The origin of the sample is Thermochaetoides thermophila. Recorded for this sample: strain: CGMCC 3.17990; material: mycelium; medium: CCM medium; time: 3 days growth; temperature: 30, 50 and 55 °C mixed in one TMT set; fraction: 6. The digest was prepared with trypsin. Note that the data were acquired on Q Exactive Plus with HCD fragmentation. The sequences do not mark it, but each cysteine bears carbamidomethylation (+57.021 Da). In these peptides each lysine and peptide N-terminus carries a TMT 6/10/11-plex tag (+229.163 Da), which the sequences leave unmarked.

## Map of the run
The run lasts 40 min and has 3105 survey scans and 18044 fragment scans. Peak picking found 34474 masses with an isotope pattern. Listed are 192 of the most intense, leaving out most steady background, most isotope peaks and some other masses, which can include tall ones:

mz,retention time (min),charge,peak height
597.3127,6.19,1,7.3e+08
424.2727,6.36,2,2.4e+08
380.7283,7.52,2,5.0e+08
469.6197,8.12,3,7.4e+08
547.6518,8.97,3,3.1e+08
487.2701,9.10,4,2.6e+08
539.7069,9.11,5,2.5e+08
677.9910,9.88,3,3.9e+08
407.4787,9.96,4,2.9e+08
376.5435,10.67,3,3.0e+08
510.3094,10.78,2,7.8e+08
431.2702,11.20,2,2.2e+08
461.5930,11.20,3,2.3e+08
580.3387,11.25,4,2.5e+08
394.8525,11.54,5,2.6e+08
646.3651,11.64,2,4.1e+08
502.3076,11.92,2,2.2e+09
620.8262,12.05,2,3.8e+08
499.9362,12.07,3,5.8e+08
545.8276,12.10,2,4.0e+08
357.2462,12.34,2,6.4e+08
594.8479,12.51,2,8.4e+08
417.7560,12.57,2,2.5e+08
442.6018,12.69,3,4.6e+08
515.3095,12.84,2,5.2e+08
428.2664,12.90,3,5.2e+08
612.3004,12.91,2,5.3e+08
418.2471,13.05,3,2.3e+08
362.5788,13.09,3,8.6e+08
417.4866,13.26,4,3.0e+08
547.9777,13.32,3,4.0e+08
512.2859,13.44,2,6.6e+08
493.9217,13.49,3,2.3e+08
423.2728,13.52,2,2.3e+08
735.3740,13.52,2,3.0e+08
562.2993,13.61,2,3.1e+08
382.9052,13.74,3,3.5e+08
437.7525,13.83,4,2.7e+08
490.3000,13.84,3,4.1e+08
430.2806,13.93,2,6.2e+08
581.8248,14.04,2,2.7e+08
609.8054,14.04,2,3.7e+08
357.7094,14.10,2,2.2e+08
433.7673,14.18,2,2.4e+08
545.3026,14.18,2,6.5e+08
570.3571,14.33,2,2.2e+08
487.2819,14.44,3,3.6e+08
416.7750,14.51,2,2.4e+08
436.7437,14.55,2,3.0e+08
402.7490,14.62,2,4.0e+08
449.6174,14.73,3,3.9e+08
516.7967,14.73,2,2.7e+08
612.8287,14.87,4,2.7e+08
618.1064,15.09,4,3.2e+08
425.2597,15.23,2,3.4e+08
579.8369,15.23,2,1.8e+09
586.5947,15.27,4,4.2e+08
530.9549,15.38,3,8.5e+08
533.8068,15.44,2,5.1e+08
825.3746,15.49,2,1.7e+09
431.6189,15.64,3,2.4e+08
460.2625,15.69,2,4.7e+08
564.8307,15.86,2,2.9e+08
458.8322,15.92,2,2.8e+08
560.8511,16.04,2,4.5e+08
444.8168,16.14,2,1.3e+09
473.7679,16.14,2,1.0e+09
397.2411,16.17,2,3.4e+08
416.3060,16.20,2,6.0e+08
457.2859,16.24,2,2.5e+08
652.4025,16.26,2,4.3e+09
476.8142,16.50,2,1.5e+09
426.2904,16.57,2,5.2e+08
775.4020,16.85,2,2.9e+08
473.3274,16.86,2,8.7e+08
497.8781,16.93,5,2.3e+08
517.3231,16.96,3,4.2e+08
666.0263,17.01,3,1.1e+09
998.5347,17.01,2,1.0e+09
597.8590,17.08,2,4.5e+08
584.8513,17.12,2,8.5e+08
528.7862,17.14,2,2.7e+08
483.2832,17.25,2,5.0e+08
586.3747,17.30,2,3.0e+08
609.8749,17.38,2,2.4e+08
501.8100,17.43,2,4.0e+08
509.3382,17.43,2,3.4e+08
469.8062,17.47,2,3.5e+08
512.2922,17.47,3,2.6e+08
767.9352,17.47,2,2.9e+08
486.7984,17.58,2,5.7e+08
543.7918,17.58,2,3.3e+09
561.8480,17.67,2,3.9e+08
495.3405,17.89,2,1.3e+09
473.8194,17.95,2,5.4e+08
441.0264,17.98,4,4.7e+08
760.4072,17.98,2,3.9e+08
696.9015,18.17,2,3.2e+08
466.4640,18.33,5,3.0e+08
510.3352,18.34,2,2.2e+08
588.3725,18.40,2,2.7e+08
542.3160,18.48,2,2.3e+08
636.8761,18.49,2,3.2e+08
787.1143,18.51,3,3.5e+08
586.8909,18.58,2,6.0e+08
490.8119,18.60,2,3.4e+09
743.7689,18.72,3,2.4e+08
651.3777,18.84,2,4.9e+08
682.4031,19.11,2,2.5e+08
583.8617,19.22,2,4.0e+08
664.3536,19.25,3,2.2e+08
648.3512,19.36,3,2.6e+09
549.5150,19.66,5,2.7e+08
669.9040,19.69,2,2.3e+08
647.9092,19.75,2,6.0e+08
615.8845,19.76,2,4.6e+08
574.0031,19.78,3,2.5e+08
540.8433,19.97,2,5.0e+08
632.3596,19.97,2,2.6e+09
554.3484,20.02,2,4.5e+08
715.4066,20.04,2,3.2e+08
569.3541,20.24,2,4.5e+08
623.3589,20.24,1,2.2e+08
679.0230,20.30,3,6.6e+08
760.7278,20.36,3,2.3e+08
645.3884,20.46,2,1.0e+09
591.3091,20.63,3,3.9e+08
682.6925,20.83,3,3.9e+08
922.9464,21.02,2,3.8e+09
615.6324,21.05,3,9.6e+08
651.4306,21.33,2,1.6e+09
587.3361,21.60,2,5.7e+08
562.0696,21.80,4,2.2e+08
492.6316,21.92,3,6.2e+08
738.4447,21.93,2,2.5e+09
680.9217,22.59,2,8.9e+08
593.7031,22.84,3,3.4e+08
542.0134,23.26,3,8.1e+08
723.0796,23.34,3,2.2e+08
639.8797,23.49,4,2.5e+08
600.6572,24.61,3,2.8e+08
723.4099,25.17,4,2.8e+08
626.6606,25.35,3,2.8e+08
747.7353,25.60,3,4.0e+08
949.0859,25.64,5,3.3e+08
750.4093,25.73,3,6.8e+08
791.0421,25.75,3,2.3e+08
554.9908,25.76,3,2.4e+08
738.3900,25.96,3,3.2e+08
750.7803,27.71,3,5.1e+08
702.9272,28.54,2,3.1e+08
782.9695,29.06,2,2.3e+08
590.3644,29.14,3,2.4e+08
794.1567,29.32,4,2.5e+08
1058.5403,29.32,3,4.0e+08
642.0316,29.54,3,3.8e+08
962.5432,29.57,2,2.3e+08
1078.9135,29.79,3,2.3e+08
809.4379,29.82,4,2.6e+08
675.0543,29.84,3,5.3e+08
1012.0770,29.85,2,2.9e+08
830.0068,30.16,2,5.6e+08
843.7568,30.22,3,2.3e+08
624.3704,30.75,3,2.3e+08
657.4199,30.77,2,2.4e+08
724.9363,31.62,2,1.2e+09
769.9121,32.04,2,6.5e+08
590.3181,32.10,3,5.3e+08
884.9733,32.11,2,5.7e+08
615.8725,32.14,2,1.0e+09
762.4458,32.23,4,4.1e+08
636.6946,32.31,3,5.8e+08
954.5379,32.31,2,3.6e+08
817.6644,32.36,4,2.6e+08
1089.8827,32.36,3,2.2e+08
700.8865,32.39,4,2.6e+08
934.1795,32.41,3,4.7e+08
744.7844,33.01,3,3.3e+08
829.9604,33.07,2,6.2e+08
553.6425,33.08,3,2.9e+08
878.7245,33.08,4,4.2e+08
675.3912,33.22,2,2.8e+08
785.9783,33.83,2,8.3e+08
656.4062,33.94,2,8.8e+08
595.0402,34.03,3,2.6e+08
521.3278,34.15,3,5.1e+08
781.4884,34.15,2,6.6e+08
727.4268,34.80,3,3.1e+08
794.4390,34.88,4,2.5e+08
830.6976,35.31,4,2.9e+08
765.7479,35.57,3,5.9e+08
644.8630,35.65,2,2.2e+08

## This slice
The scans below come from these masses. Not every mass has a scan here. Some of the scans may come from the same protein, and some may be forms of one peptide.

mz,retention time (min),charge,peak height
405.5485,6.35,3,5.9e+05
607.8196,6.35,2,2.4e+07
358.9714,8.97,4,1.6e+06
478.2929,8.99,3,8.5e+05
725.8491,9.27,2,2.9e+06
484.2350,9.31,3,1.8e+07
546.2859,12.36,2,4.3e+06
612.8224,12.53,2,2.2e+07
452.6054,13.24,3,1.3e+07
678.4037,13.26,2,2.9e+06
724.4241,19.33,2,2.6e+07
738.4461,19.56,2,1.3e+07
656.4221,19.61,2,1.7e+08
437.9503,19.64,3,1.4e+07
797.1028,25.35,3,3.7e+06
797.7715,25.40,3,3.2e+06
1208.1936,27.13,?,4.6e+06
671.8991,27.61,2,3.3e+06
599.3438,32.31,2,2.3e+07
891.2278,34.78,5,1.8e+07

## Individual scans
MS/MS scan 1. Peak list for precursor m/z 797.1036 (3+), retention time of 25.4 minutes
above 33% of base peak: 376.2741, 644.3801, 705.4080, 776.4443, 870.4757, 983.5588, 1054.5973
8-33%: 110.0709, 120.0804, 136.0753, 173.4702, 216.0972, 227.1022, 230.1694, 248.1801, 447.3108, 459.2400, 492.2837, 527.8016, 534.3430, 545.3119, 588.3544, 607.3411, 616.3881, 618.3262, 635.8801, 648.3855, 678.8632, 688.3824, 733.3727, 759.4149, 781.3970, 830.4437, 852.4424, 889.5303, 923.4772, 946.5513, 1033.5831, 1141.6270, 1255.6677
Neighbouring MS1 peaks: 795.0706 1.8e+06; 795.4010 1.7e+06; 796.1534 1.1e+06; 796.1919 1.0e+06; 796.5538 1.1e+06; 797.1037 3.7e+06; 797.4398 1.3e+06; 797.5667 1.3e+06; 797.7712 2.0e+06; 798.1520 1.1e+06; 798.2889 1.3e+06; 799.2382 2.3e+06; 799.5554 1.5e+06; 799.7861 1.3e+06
Ion assignments: NT internal = 216.0972, PE internal = 227.1022, whole tag = 230.1694, y1 = 376.2741, y2 = 447.3108, y3 = 534.3430, b3 = 545.3119, a4 = 616.3881, b4 = 644.3801, y4 = 648.3855, y5-17 = 688.3824, y5 = 705.4080, y6-17 = 759.4149, y6 = 776.4443, b6 = 870.4757, y7 = 889.5303, y8 = 946.5513, b7 = 983.5588, y9 = 1033.5831, b8 = 1054.5973, b9 = 1141.6270, b10 = 1255.6677
Top candidate: LDSVPELASNTSGLAGNSAK
Probability: 99%
Next best: none

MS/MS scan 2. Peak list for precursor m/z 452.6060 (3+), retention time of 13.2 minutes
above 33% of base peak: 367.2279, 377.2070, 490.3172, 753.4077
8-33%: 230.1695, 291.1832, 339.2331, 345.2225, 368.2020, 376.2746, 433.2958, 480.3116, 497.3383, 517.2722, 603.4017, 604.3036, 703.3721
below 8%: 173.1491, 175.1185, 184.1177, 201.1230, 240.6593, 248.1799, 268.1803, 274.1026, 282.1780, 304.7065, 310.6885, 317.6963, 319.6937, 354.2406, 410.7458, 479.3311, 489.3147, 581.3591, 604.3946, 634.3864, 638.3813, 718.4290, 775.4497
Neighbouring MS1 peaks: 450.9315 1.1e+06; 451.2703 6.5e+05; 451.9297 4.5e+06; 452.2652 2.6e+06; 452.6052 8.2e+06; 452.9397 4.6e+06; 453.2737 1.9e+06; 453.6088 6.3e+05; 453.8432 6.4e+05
Ion assignments: b1(2+) = 184.1177, whole tag = 230.1695, b2(2+) = 240.6593, TGD internal = 274.1026, b3-18(2+) = 282.1780, b3(2+) = 291.1832, b4-18(2+) = 310.6885, b4(2+) = 319.6937, a1 = 339.2331, b1 = 367.2279, b5-18(2+) = 368.2020, y1 = 376.2746, b5(2+) = 377.2070, y2 = 433.2958, b2 = 480.3116, y3 = 490.3172, b3 = 581.3591, y4 = 603.4017, b4 = 638.3813, y5 = 718.4290, b5 = 753.4077, y6 = 775.4497
Top candidate: HLTGDLGGK
Probability: 99%
Next best: none

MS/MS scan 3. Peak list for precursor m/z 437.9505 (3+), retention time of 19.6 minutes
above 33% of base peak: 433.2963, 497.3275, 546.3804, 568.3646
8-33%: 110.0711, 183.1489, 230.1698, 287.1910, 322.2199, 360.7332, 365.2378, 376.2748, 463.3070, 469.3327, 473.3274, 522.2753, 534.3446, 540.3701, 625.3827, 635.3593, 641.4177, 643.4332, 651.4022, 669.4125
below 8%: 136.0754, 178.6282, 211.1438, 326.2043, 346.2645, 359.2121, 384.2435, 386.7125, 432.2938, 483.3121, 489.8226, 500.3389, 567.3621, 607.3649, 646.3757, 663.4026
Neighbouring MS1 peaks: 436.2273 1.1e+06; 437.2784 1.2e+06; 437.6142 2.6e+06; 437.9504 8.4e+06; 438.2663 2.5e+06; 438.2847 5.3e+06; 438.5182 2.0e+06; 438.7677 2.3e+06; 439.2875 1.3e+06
Ion assignments: PL-28 internal = 183.1489, PL internal = 211.1438, whole tag = 230.1698, b1 = 287.1910, y4(2+) = 322.2199, y1 = 376.2748, b2 = 384.2435, y2 = 433.2963, a3 = 469.3327, b3 = 497.3275, a4 = 540.3701, y3 = 546.3804, b4 = 568.3646, a5 = 641.4177, y4 = 643.4332, b5-18 = 651.4022, b5 = 669.4125
Top candidate: GPLATPIGK
Probability: 99%
Next best: none

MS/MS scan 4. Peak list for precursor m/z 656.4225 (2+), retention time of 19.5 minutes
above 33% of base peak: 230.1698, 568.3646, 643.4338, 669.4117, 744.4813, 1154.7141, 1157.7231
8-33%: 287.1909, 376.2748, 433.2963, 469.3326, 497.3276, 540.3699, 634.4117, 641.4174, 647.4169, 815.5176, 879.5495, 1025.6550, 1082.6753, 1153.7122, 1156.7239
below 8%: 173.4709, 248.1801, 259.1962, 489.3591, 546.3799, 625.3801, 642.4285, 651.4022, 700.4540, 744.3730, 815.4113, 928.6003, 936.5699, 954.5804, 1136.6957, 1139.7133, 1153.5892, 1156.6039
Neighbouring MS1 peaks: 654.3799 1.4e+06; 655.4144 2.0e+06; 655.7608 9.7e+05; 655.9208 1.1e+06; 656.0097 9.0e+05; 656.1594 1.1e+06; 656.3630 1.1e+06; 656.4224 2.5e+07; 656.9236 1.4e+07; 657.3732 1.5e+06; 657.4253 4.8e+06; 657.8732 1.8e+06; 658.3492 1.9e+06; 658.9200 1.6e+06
Same neutral mass as scan 3, in a different charge state and at about the same time. The peaks in common include scan 3's b1, b3, b4, b5, y1, y2, y3 and y4.
Ion assignments: whole tag = 230.1698, a1 = 259.1962, b1 = 287.1909, y1 = 376.2748, y2 = 433.2963, a3 = 469.3326, b3 = 497.3276, a4 = 540.3699, y3 = 546.3799, b4 = 568.3646, a5 = 641.4174, y4 = 643.4338, precursor-18(2+) = 647.4169, b5-18 = 651.4022, b5 = 669.4117, y5 = 744.4813, y6 = 815.5176, b7 = 879.5495, y7 = 928.6003, b8 = 936.5699, y8 = 1025.6550
Top candidate: GPLATPIGK
Probability: 99%
Next best: none

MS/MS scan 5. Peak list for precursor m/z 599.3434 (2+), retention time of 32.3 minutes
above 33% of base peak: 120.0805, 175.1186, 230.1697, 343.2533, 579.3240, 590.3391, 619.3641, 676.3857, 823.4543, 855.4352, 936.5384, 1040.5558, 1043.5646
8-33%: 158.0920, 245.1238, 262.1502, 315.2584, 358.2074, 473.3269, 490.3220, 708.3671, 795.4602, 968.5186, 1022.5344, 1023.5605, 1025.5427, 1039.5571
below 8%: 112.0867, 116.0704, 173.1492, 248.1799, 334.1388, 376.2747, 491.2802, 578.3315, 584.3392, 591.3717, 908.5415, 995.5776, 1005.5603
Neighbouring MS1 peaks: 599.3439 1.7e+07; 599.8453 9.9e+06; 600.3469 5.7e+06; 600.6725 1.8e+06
Ion assignments: immonium R-17 = 112.0867, immonium F = 120.0805, y1-17 = 158.0920, y1 = 175.1186, whole tag = 230.1697, y2-17 = 245.1238, y2 = 262.1502, a1 = 315.2584, FEG internal = 334.1388, b1 = 343.2533, y3-17 = 358.2074, b2 = 490.3220, y5 = 579.3240, precursor-18(2+) = 590.3391, a3 = 591.3717, b3 = 619.3641, b4 = 676.3857, y6 = 708.3671, a5 = 795.4602, b5 = 823.4543, y7 = 855.4352, a6 = 908.5415, b6 = 936.5384, a7 = 995.5776, b7-18 = 1005.5603, b7 = 1023.5605
Top candidate: LFEGFLSR
Probability: 99%
Next best: none

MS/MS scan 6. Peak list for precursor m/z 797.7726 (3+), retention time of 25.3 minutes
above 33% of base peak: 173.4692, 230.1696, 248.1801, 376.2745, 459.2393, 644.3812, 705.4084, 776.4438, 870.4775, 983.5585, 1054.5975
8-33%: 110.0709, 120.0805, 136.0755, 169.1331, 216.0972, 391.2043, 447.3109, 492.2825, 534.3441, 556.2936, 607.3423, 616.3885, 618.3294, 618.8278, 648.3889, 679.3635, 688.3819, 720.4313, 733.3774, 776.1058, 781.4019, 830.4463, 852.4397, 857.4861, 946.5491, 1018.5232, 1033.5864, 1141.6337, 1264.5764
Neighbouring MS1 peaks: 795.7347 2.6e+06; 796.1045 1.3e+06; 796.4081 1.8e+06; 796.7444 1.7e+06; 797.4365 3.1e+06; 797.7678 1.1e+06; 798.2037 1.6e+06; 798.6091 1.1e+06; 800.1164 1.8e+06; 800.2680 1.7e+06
Ion assignments: NT internal = 216.0972, whole tag = 230.1696, y1 = 376.2745, y2 = 447.3109, y3 = 534.3441, a4 = 616.3885, b4 = 644.3812, y4 = 648.3889, y5-17 = 688.3819, y5 = 705.4084, y6 = 776.4438, b6 = 870.4775, y8 = 946.5491, b7 = 983.5585, y9 = 1033.5864, b8 = 1054.5975, b9 = 1141.6337
Top candidate: LDSVPELASNTSGLAGNSAK as its M+2 isotope
Probability: 99%
Next best: none

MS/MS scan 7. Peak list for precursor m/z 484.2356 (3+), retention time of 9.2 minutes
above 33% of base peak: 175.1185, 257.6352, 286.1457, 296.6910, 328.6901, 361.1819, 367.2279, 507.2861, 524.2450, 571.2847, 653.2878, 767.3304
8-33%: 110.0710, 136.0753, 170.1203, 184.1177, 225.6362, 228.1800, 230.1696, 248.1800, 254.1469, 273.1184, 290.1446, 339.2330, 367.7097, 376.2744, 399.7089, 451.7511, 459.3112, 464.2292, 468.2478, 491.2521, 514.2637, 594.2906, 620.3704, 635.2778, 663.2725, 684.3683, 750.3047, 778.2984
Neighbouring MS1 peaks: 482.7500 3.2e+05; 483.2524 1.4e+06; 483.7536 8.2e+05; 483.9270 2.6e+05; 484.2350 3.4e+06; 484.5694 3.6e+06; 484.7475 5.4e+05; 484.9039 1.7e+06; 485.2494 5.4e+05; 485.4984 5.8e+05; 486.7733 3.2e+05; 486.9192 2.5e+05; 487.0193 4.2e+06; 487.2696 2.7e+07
Ion assignments: immonium H = 110.0710, immonium Y = 136.0753, y1 = 175.1185, b1(2+) = 184.1177, whole tag = 230.1696, b2(2+) = 257.6352, y2-17 = 273.1184, b3(2+) = 286.1457, y2 = 290.1446, a1 = 339.2330, y3 = 361.1819, b1 = 367.2279, b5(2+) = 399.7089, b6(2+) = 464.2292, b3-64 = 507.2861, b2 = 514.2637, y4 = 524.2450, b3 = 571.2847, b4-64 = 620.3704, y5-18 = 635.2778, y5 = 653.2878, b4 = 684.3683, y6-17 = 750.3047, y6 = 767.3304
Top candidate: HM(ox)GLNEYADR
Probability: 99%
Next best: none

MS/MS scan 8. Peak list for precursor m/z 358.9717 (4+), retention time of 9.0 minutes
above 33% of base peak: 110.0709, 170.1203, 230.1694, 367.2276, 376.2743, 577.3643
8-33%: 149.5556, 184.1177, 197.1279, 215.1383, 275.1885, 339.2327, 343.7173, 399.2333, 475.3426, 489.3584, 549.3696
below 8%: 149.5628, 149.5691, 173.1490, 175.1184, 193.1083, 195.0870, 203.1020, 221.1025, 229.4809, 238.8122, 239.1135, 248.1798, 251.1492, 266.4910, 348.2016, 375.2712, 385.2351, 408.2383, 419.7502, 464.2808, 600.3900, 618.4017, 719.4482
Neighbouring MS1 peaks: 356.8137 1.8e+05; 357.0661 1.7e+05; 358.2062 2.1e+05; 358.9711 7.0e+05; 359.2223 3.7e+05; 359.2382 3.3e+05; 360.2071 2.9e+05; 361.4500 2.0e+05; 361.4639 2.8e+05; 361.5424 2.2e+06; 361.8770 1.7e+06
Ion assignments: immonium H = 110.0709, b1(2+) = 184.1177, HT-18 internal = 221.1025, whole tag = 230.1694, b4(3+) = 238.8122, HT internal = 239.1135, LH internal = 251.1492, a1 = 339.2327, PLH internal = 348.2016, b1 = 367.2276, y1 = 376.2743, b5-18(2+) = 399.2333, b5(2+) = 408.2383, y5-18(2+) = 419.7502, b2 = 464.2808, y2 = 489.3584, a3 = 549.3696, b3 = 577.3643, y3-18 = 600.3900, y3 = 618.4017, y4 = 719.4482
Top candidate: HPLHTEIK
Probability: 99%
Next best: none

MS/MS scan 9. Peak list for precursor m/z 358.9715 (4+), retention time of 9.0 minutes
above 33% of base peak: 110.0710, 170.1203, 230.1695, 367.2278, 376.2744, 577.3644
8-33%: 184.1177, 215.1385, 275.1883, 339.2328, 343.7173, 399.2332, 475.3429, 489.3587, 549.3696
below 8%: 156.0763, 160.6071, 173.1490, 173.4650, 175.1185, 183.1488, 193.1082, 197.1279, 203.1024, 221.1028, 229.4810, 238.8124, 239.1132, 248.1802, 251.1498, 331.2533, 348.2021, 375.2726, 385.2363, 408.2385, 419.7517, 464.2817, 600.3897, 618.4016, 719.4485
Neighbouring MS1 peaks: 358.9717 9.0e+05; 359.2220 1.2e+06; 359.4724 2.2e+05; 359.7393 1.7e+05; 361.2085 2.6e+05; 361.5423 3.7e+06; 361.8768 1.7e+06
The same precursor as scan 8 and at about the same time. Shared peaks include scan 8's b2, b3, b4(3+), b5(2+), y1, y2, y3 and y4.
Ion assignments: immonium H = 110.0710, b1(2+) = 184.1177, HT-18 internal = 221.1028, whole tag = 230.1695, b4(3+) = 238.8124, HT internal = 239.1132, LH internal = 251.1498, a1 = 339.2328, PLH internal = 348.2021, b1 = 367.2278, y1 = 376.2744, b5-18(2+) = 399.2332, b5(2+) = 408.2385, y5-18(2+) = 419.7517, b2 = 464.2817, y2 = 489.3587, a3 = 549.3696, b3 = 577.3644, y3-18 = 600.3897, y3 = 618.4016, y4 = 719.4485
Top candidate: HPLHTEIK
Probability: 99%
Next best: none

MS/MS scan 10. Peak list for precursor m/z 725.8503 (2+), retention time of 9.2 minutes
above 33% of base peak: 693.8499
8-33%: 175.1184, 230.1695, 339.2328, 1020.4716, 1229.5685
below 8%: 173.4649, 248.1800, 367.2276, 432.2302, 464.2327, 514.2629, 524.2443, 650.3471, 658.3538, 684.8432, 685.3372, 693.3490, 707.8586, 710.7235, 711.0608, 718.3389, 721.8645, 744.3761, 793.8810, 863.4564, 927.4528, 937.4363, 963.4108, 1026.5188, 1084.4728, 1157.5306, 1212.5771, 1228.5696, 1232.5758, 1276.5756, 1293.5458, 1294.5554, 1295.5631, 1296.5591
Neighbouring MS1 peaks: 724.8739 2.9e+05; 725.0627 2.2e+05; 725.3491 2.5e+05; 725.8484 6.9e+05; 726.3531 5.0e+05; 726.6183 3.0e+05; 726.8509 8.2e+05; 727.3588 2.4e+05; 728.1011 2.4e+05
Same neutral mass as scan 7, in a different charge state and at about the same time. Recurring here: scan 7's b1, b2, b6(2+), y1 and y4.
Ion assignments: y1 = 175.1184, whole tag = 230.1695, a1 = 339.2328, b1 = 367.2276, b6(2+) = 464.2327, b2 = 514.2629, y4 = 524.2443, precursor-64(2+) = 693.8499, b6-64 = 863.4564, b6 = 927.4528, y8 = 937.4363, y9-64 = 1020.4716, b7-64 = 1026.5188, y9 = 1084.4728, b9-64 = 1212.5771, b9 = 1276.5756
Top candidate: HM(ox)GLNEYADR
Probability: 90%
Next best: none

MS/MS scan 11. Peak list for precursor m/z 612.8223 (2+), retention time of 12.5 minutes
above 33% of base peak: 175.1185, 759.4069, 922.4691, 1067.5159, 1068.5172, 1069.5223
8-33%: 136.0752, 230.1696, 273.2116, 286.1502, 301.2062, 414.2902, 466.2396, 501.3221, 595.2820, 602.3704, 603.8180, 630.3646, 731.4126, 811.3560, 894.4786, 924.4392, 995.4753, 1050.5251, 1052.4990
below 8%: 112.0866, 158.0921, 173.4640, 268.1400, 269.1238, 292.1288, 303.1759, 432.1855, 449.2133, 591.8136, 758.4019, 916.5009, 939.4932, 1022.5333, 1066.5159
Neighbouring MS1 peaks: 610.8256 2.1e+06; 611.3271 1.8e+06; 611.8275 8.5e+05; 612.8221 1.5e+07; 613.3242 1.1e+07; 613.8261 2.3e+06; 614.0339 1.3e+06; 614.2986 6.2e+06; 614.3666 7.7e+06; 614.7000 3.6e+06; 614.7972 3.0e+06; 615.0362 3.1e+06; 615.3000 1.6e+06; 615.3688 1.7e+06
Ion assignments: immonium R-17 = 112.0866, immonium Y = 136.0752, y1-17 = 158.0921, y1 = 175.1185, whole tag = 230.1696, a1 = 273.2116, y2-17 = 286.1502, YQ internal = 292.1288, b1 = 301.2062, y2 = 303.1759, b2 = 414.2902, y3-17 = 449.2133, y3 = 466.2396, b3 = 501.3221, y4 = 595.2820, a4 = 602.3704, precursor-18(2+) = 603.8180, b4 = 630.3646, a5 = 731.4126, b5 = 759.4069, y6 = 811.3560, a6 = 894.4786, b6 = 922.4691, y7 = 924.4392, a7 = 1022.5333, b7 = 1050.5251
Top candidate: ALSEEYQR
Probability: 99%
Next best: none

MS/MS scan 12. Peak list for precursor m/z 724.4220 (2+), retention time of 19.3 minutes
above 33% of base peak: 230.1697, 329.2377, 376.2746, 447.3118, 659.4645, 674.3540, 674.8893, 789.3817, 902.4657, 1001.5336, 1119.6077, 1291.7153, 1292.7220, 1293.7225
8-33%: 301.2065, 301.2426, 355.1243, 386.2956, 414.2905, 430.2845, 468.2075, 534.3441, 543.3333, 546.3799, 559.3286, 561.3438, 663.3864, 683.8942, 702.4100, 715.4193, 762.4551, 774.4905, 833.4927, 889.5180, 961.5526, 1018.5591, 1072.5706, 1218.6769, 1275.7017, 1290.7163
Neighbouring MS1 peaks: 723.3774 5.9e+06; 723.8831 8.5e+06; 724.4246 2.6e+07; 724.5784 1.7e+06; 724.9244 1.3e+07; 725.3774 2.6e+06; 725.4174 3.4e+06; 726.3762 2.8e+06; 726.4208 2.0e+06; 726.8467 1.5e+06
Ion assignments: whole tag = 230.1697, a1 = 301.2426, b1 = 329.2377, y1 = 376.2746, b2 = 430.2845, y2 = 447.3118, y3 = 546.3799, b3 = 559.3286, y4 = 659.4645, b4 = 674.3540, precursor-18(2+) = 715.4193, y5 = 774.4905, b5 = 789.3817, y6 = 889.5180, b6 = 902.4657, b7 = 1001.5336, y7 = 1018.5591, b8 = 1072.5706, y8 = 1119.6077
Top candidate: VTEDDLVAK
Probability: 99%
Next best: none

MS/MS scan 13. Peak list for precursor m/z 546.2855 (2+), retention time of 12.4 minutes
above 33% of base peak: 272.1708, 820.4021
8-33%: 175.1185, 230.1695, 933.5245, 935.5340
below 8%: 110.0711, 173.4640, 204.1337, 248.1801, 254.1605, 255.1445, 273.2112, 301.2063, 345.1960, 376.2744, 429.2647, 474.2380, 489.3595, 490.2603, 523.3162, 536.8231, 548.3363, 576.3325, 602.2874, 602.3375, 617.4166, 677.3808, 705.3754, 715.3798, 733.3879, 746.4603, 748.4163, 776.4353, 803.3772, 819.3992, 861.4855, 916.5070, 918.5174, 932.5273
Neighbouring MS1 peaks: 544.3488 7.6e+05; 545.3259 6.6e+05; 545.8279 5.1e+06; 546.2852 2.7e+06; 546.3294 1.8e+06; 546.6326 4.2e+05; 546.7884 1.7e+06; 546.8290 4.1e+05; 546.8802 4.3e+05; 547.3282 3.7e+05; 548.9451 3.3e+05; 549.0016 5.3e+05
Ion assignments: y1 = 175.1185, whole tag = 230.1695, y2-18 = 254.1605, y2-17 = 255.1445, y2 = 272.1708, a1 = 273.2112, b1 = 301.2063, b2 = 429.2647, a3 = 548.3363, b3 = 576.3325, a4 = 677.3808, b4 = 705.3754, b5-17 = 803.3772, b5 = 820.4021
Top candidate: AQFEDPR
Probability: 90%
Next best: none

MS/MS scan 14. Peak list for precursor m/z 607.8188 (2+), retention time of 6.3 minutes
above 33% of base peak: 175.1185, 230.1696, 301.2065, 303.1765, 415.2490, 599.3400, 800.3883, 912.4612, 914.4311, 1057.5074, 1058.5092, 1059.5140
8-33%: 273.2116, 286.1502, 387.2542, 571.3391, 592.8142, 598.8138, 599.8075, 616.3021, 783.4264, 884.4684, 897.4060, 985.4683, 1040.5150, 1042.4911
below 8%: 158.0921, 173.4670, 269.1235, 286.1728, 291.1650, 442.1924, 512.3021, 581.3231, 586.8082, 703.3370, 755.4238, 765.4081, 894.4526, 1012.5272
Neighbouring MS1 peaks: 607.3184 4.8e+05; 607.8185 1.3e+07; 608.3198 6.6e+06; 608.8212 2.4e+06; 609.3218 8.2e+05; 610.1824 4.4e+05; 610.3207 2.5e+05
Ion assignments: y1-17 = 158.0921, y1 = 175.1185, whole tag = 230.1696, a1 = 273.2116, y2-17 = 286.1502, b1 = 301.2065, y2 = 303.1765, a2 = 387.2542, b2 = 415.2490, PSEQ internal = 442.1924, b3 = 512.3021, a4 = 571.3391, b4-18 = 581.3231, precursor-18(2+) = 598.8138, b4 = 599.3400, y5 = 616.3021, y6 = 703.3370, b6-18 = 765.4081, y7 = 800.3883, a7 = 884.4684, b7-18 = 894.4526, y8-17 = 897.4060, b7 = 912.4612, y8 = 914.4311, a8 = 1012.5272, b8 = 1040.5150
Top candidate: ANPSPSEQR
Probability: 99%
Next best: none

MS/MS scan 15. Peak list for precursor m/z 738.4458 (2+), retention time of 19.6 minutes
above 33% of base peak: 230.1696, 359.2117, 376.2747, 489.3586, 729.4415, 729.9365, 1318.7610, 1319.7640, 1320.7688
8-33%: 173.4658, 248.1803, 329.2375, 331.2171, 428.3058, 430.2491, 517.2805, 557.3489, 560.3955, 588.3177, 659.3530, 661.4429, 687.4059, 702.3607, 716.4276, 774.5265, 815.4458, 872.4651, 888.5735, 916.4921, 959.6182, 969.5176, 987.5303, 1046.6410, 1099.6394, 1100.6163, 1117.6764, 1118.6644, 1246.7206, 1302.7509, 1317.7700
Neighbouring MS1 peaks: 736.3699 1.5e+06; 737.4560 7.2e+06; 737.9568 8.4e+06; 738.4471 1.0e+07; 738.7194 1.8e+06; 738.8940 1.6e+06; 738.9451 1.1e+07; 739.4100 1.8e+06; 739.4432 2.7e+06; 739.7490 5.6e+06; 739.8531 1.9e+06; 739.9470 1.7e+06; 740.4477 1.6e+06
Ion assignments: whole tag = 230.1696, a1 = 331.2171, b1 = 359.2117, y1 = 376.2747, b2 = 430.2491, y2 = 489.3586, b3 = 517.2805, y3 = 560.3955, b4 = 588.3177, y4 = 661.4429, b5 = 702.3607, precursor-18(2+) = 729.4415, precursor-17(2+) = 729.9365, y5 = 774.5265, b6 = 815.4458, y6 = 888.5735, b7 = 916.4921, b8-18 = 969.5176, b8 = 987.5303, y8 = 1046.6410, b9 = 1100.6163, y9 = 1117.6764
Top candidate: EASANLTALK
Probability: 99%
Next best: none

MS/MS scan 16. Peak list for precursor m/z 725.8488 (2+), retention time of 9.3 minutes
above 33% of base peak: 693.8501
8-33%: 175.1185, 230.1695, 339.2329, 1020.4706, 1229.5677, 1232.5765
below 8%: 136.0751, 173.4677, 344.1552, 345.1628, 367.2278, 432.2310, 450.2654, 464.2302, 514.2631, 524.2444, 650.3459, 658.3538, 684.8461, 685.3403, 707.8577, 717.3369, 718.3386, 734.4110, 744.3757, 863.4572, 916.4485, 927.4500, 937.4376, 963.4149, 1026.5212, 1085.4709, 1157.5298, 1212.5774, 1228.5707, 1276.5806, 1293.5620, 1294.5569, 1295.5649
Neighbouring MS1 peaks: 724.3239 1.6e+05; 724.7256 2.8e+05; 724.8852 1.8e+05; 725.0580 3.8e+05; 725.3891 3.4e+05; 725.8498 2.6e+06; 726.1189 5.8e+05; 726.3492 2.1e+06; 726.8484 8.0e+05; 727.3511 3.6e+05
The same neutral mass as scan 7, in a different charge state and at about the same time. Recurring here: that scan's b1, b2, b6(2+), y1 and y4.
Ion assignments: immonium Y = 136.0751, y1 = 175.1185, whole tag = 230.1695, a1 = 339.2329, y3-17 = 344.1552, b1 = 367.2278, b2-64 = 450.2654, b6(2+) = 464.2302, b2 = 514.2631, y4 = 524.2444, precursor-64(2+) = 693.8501, precursor-17(2+) = 717.3369, b5-64 = 734.4110, b6-64 = 863.4572, b6 = 927.4500, y8 = 937.4376, y9-64 = 1020.4706, b7-64 = 1026.5212, b9-64 = 1212.5774, b9 = 1276.5806
Top candidate: HM(ox)GLNEYADR
Probability: 90%
Next best: none

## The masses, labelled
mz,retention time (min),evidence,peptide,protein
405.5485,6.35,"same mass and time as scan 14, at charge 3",ANPSPSEQR,Nuclear segregation protein (Bfr1)-like protein (G0S3P7)
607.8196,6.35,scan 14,ANPSPSEQR,Nuclear segregation protein (Bfr1)-like protein (G0S3P7)
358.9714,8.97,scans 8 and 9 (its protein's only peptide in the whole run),HPLHTEIK,dual-specificity kinase (G0SDD0) (rests on one peptide)
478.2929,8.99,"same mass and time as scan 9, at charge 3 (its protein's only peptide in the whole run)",HPLHTEIK,dual-specificity kinase (G0SDD0) (rests on one peptide)
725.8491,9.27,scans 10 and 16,HM(ox)GLNEYADR,"Isocitrate dehydrogenase [NAD] subunit 2, mitochondrial (G0S5U4)"
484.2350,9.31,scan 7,HM(ox)GLNEYADR,"Isocitrate dehydrogenase [NAD] subunit 2, mitochondrial (G0S5U4)"
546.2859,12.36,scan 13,AQFEDPR,Uncharacterized protein (G0SG77)
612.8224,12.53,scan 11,ALSEEYQR,Nuclear segregation protein (Bfr1)-like protein (G0S3P7)
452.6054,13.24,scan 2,HLTGDLGGK,"Isocitrate dehydrogenase [NAD] subunit 2, mitochondrial (G0S5U4)"
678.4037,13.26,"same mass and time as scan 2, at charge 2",HLTGDLGGK,"Isocitrate dehydrogenase [NAD] subunit 2, mitochondrial (G0S5U4)"
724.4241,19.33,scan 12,VTEDDLVAK,Nuclear segregation protein (Bfr1)-like protein (G0S3P7)
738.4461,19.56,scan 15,EASANLTALK,Nuclear segregation protein (Bfr1)-like protein (G0S3P7)
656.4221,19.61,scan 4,GPLATPIGK,"Isocitrate dehydrogenase [NAD] subunit 2, mitochondrial (G0S5U4)"
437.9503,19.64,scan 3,GPLATPIGK,"Isocitrate dehydrogenase [NAD] subunit 2, mitochondrial (G0S5U4)"
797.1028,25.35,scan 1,LDSVPELASNTSGLAGNSAK,Uncharacterized protein (G0SG77)
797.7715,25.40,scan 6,LDSVPELASNTSGLAGNSAK as its M+2 isotope,Uncharacterized protein (G0SG77)
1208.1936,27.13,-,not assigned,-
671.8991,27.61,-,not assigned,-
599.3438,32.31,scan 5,LFEGFLSR,aspartyl aminopeptidase (G0SHL4)
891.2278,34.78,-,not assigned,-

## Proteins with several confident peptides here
- Scans 1, 6 and 13: 2 peptides of Uncharacterized protein (CTHT_0065330, G0SG77, Chaetomium thermophilum). These scans cover residues 218-224 and 402-421 of its 461 residues.
- Scans 2, 3, 4, 7, 10 and 16: 3 peptides of Isocitrate dehydrogenase [NAD] subunit 2, mitochondrial (CTHT_0033640, G0S5U4, Chaetomium thermophilum). These scans cover residues 116-124, 337-346 and 360-368 of its 382 residues.
- Scans 11, 12, 14 and 15: 4 peptides of Nuclear segregation protein (Bfr1)-like protein (CTHT_0030150, G0S3P7, Chaetomium thermophilum). These scans cover residues 64-72, 199-206, 220-229 and 343-351 of its 506 residues.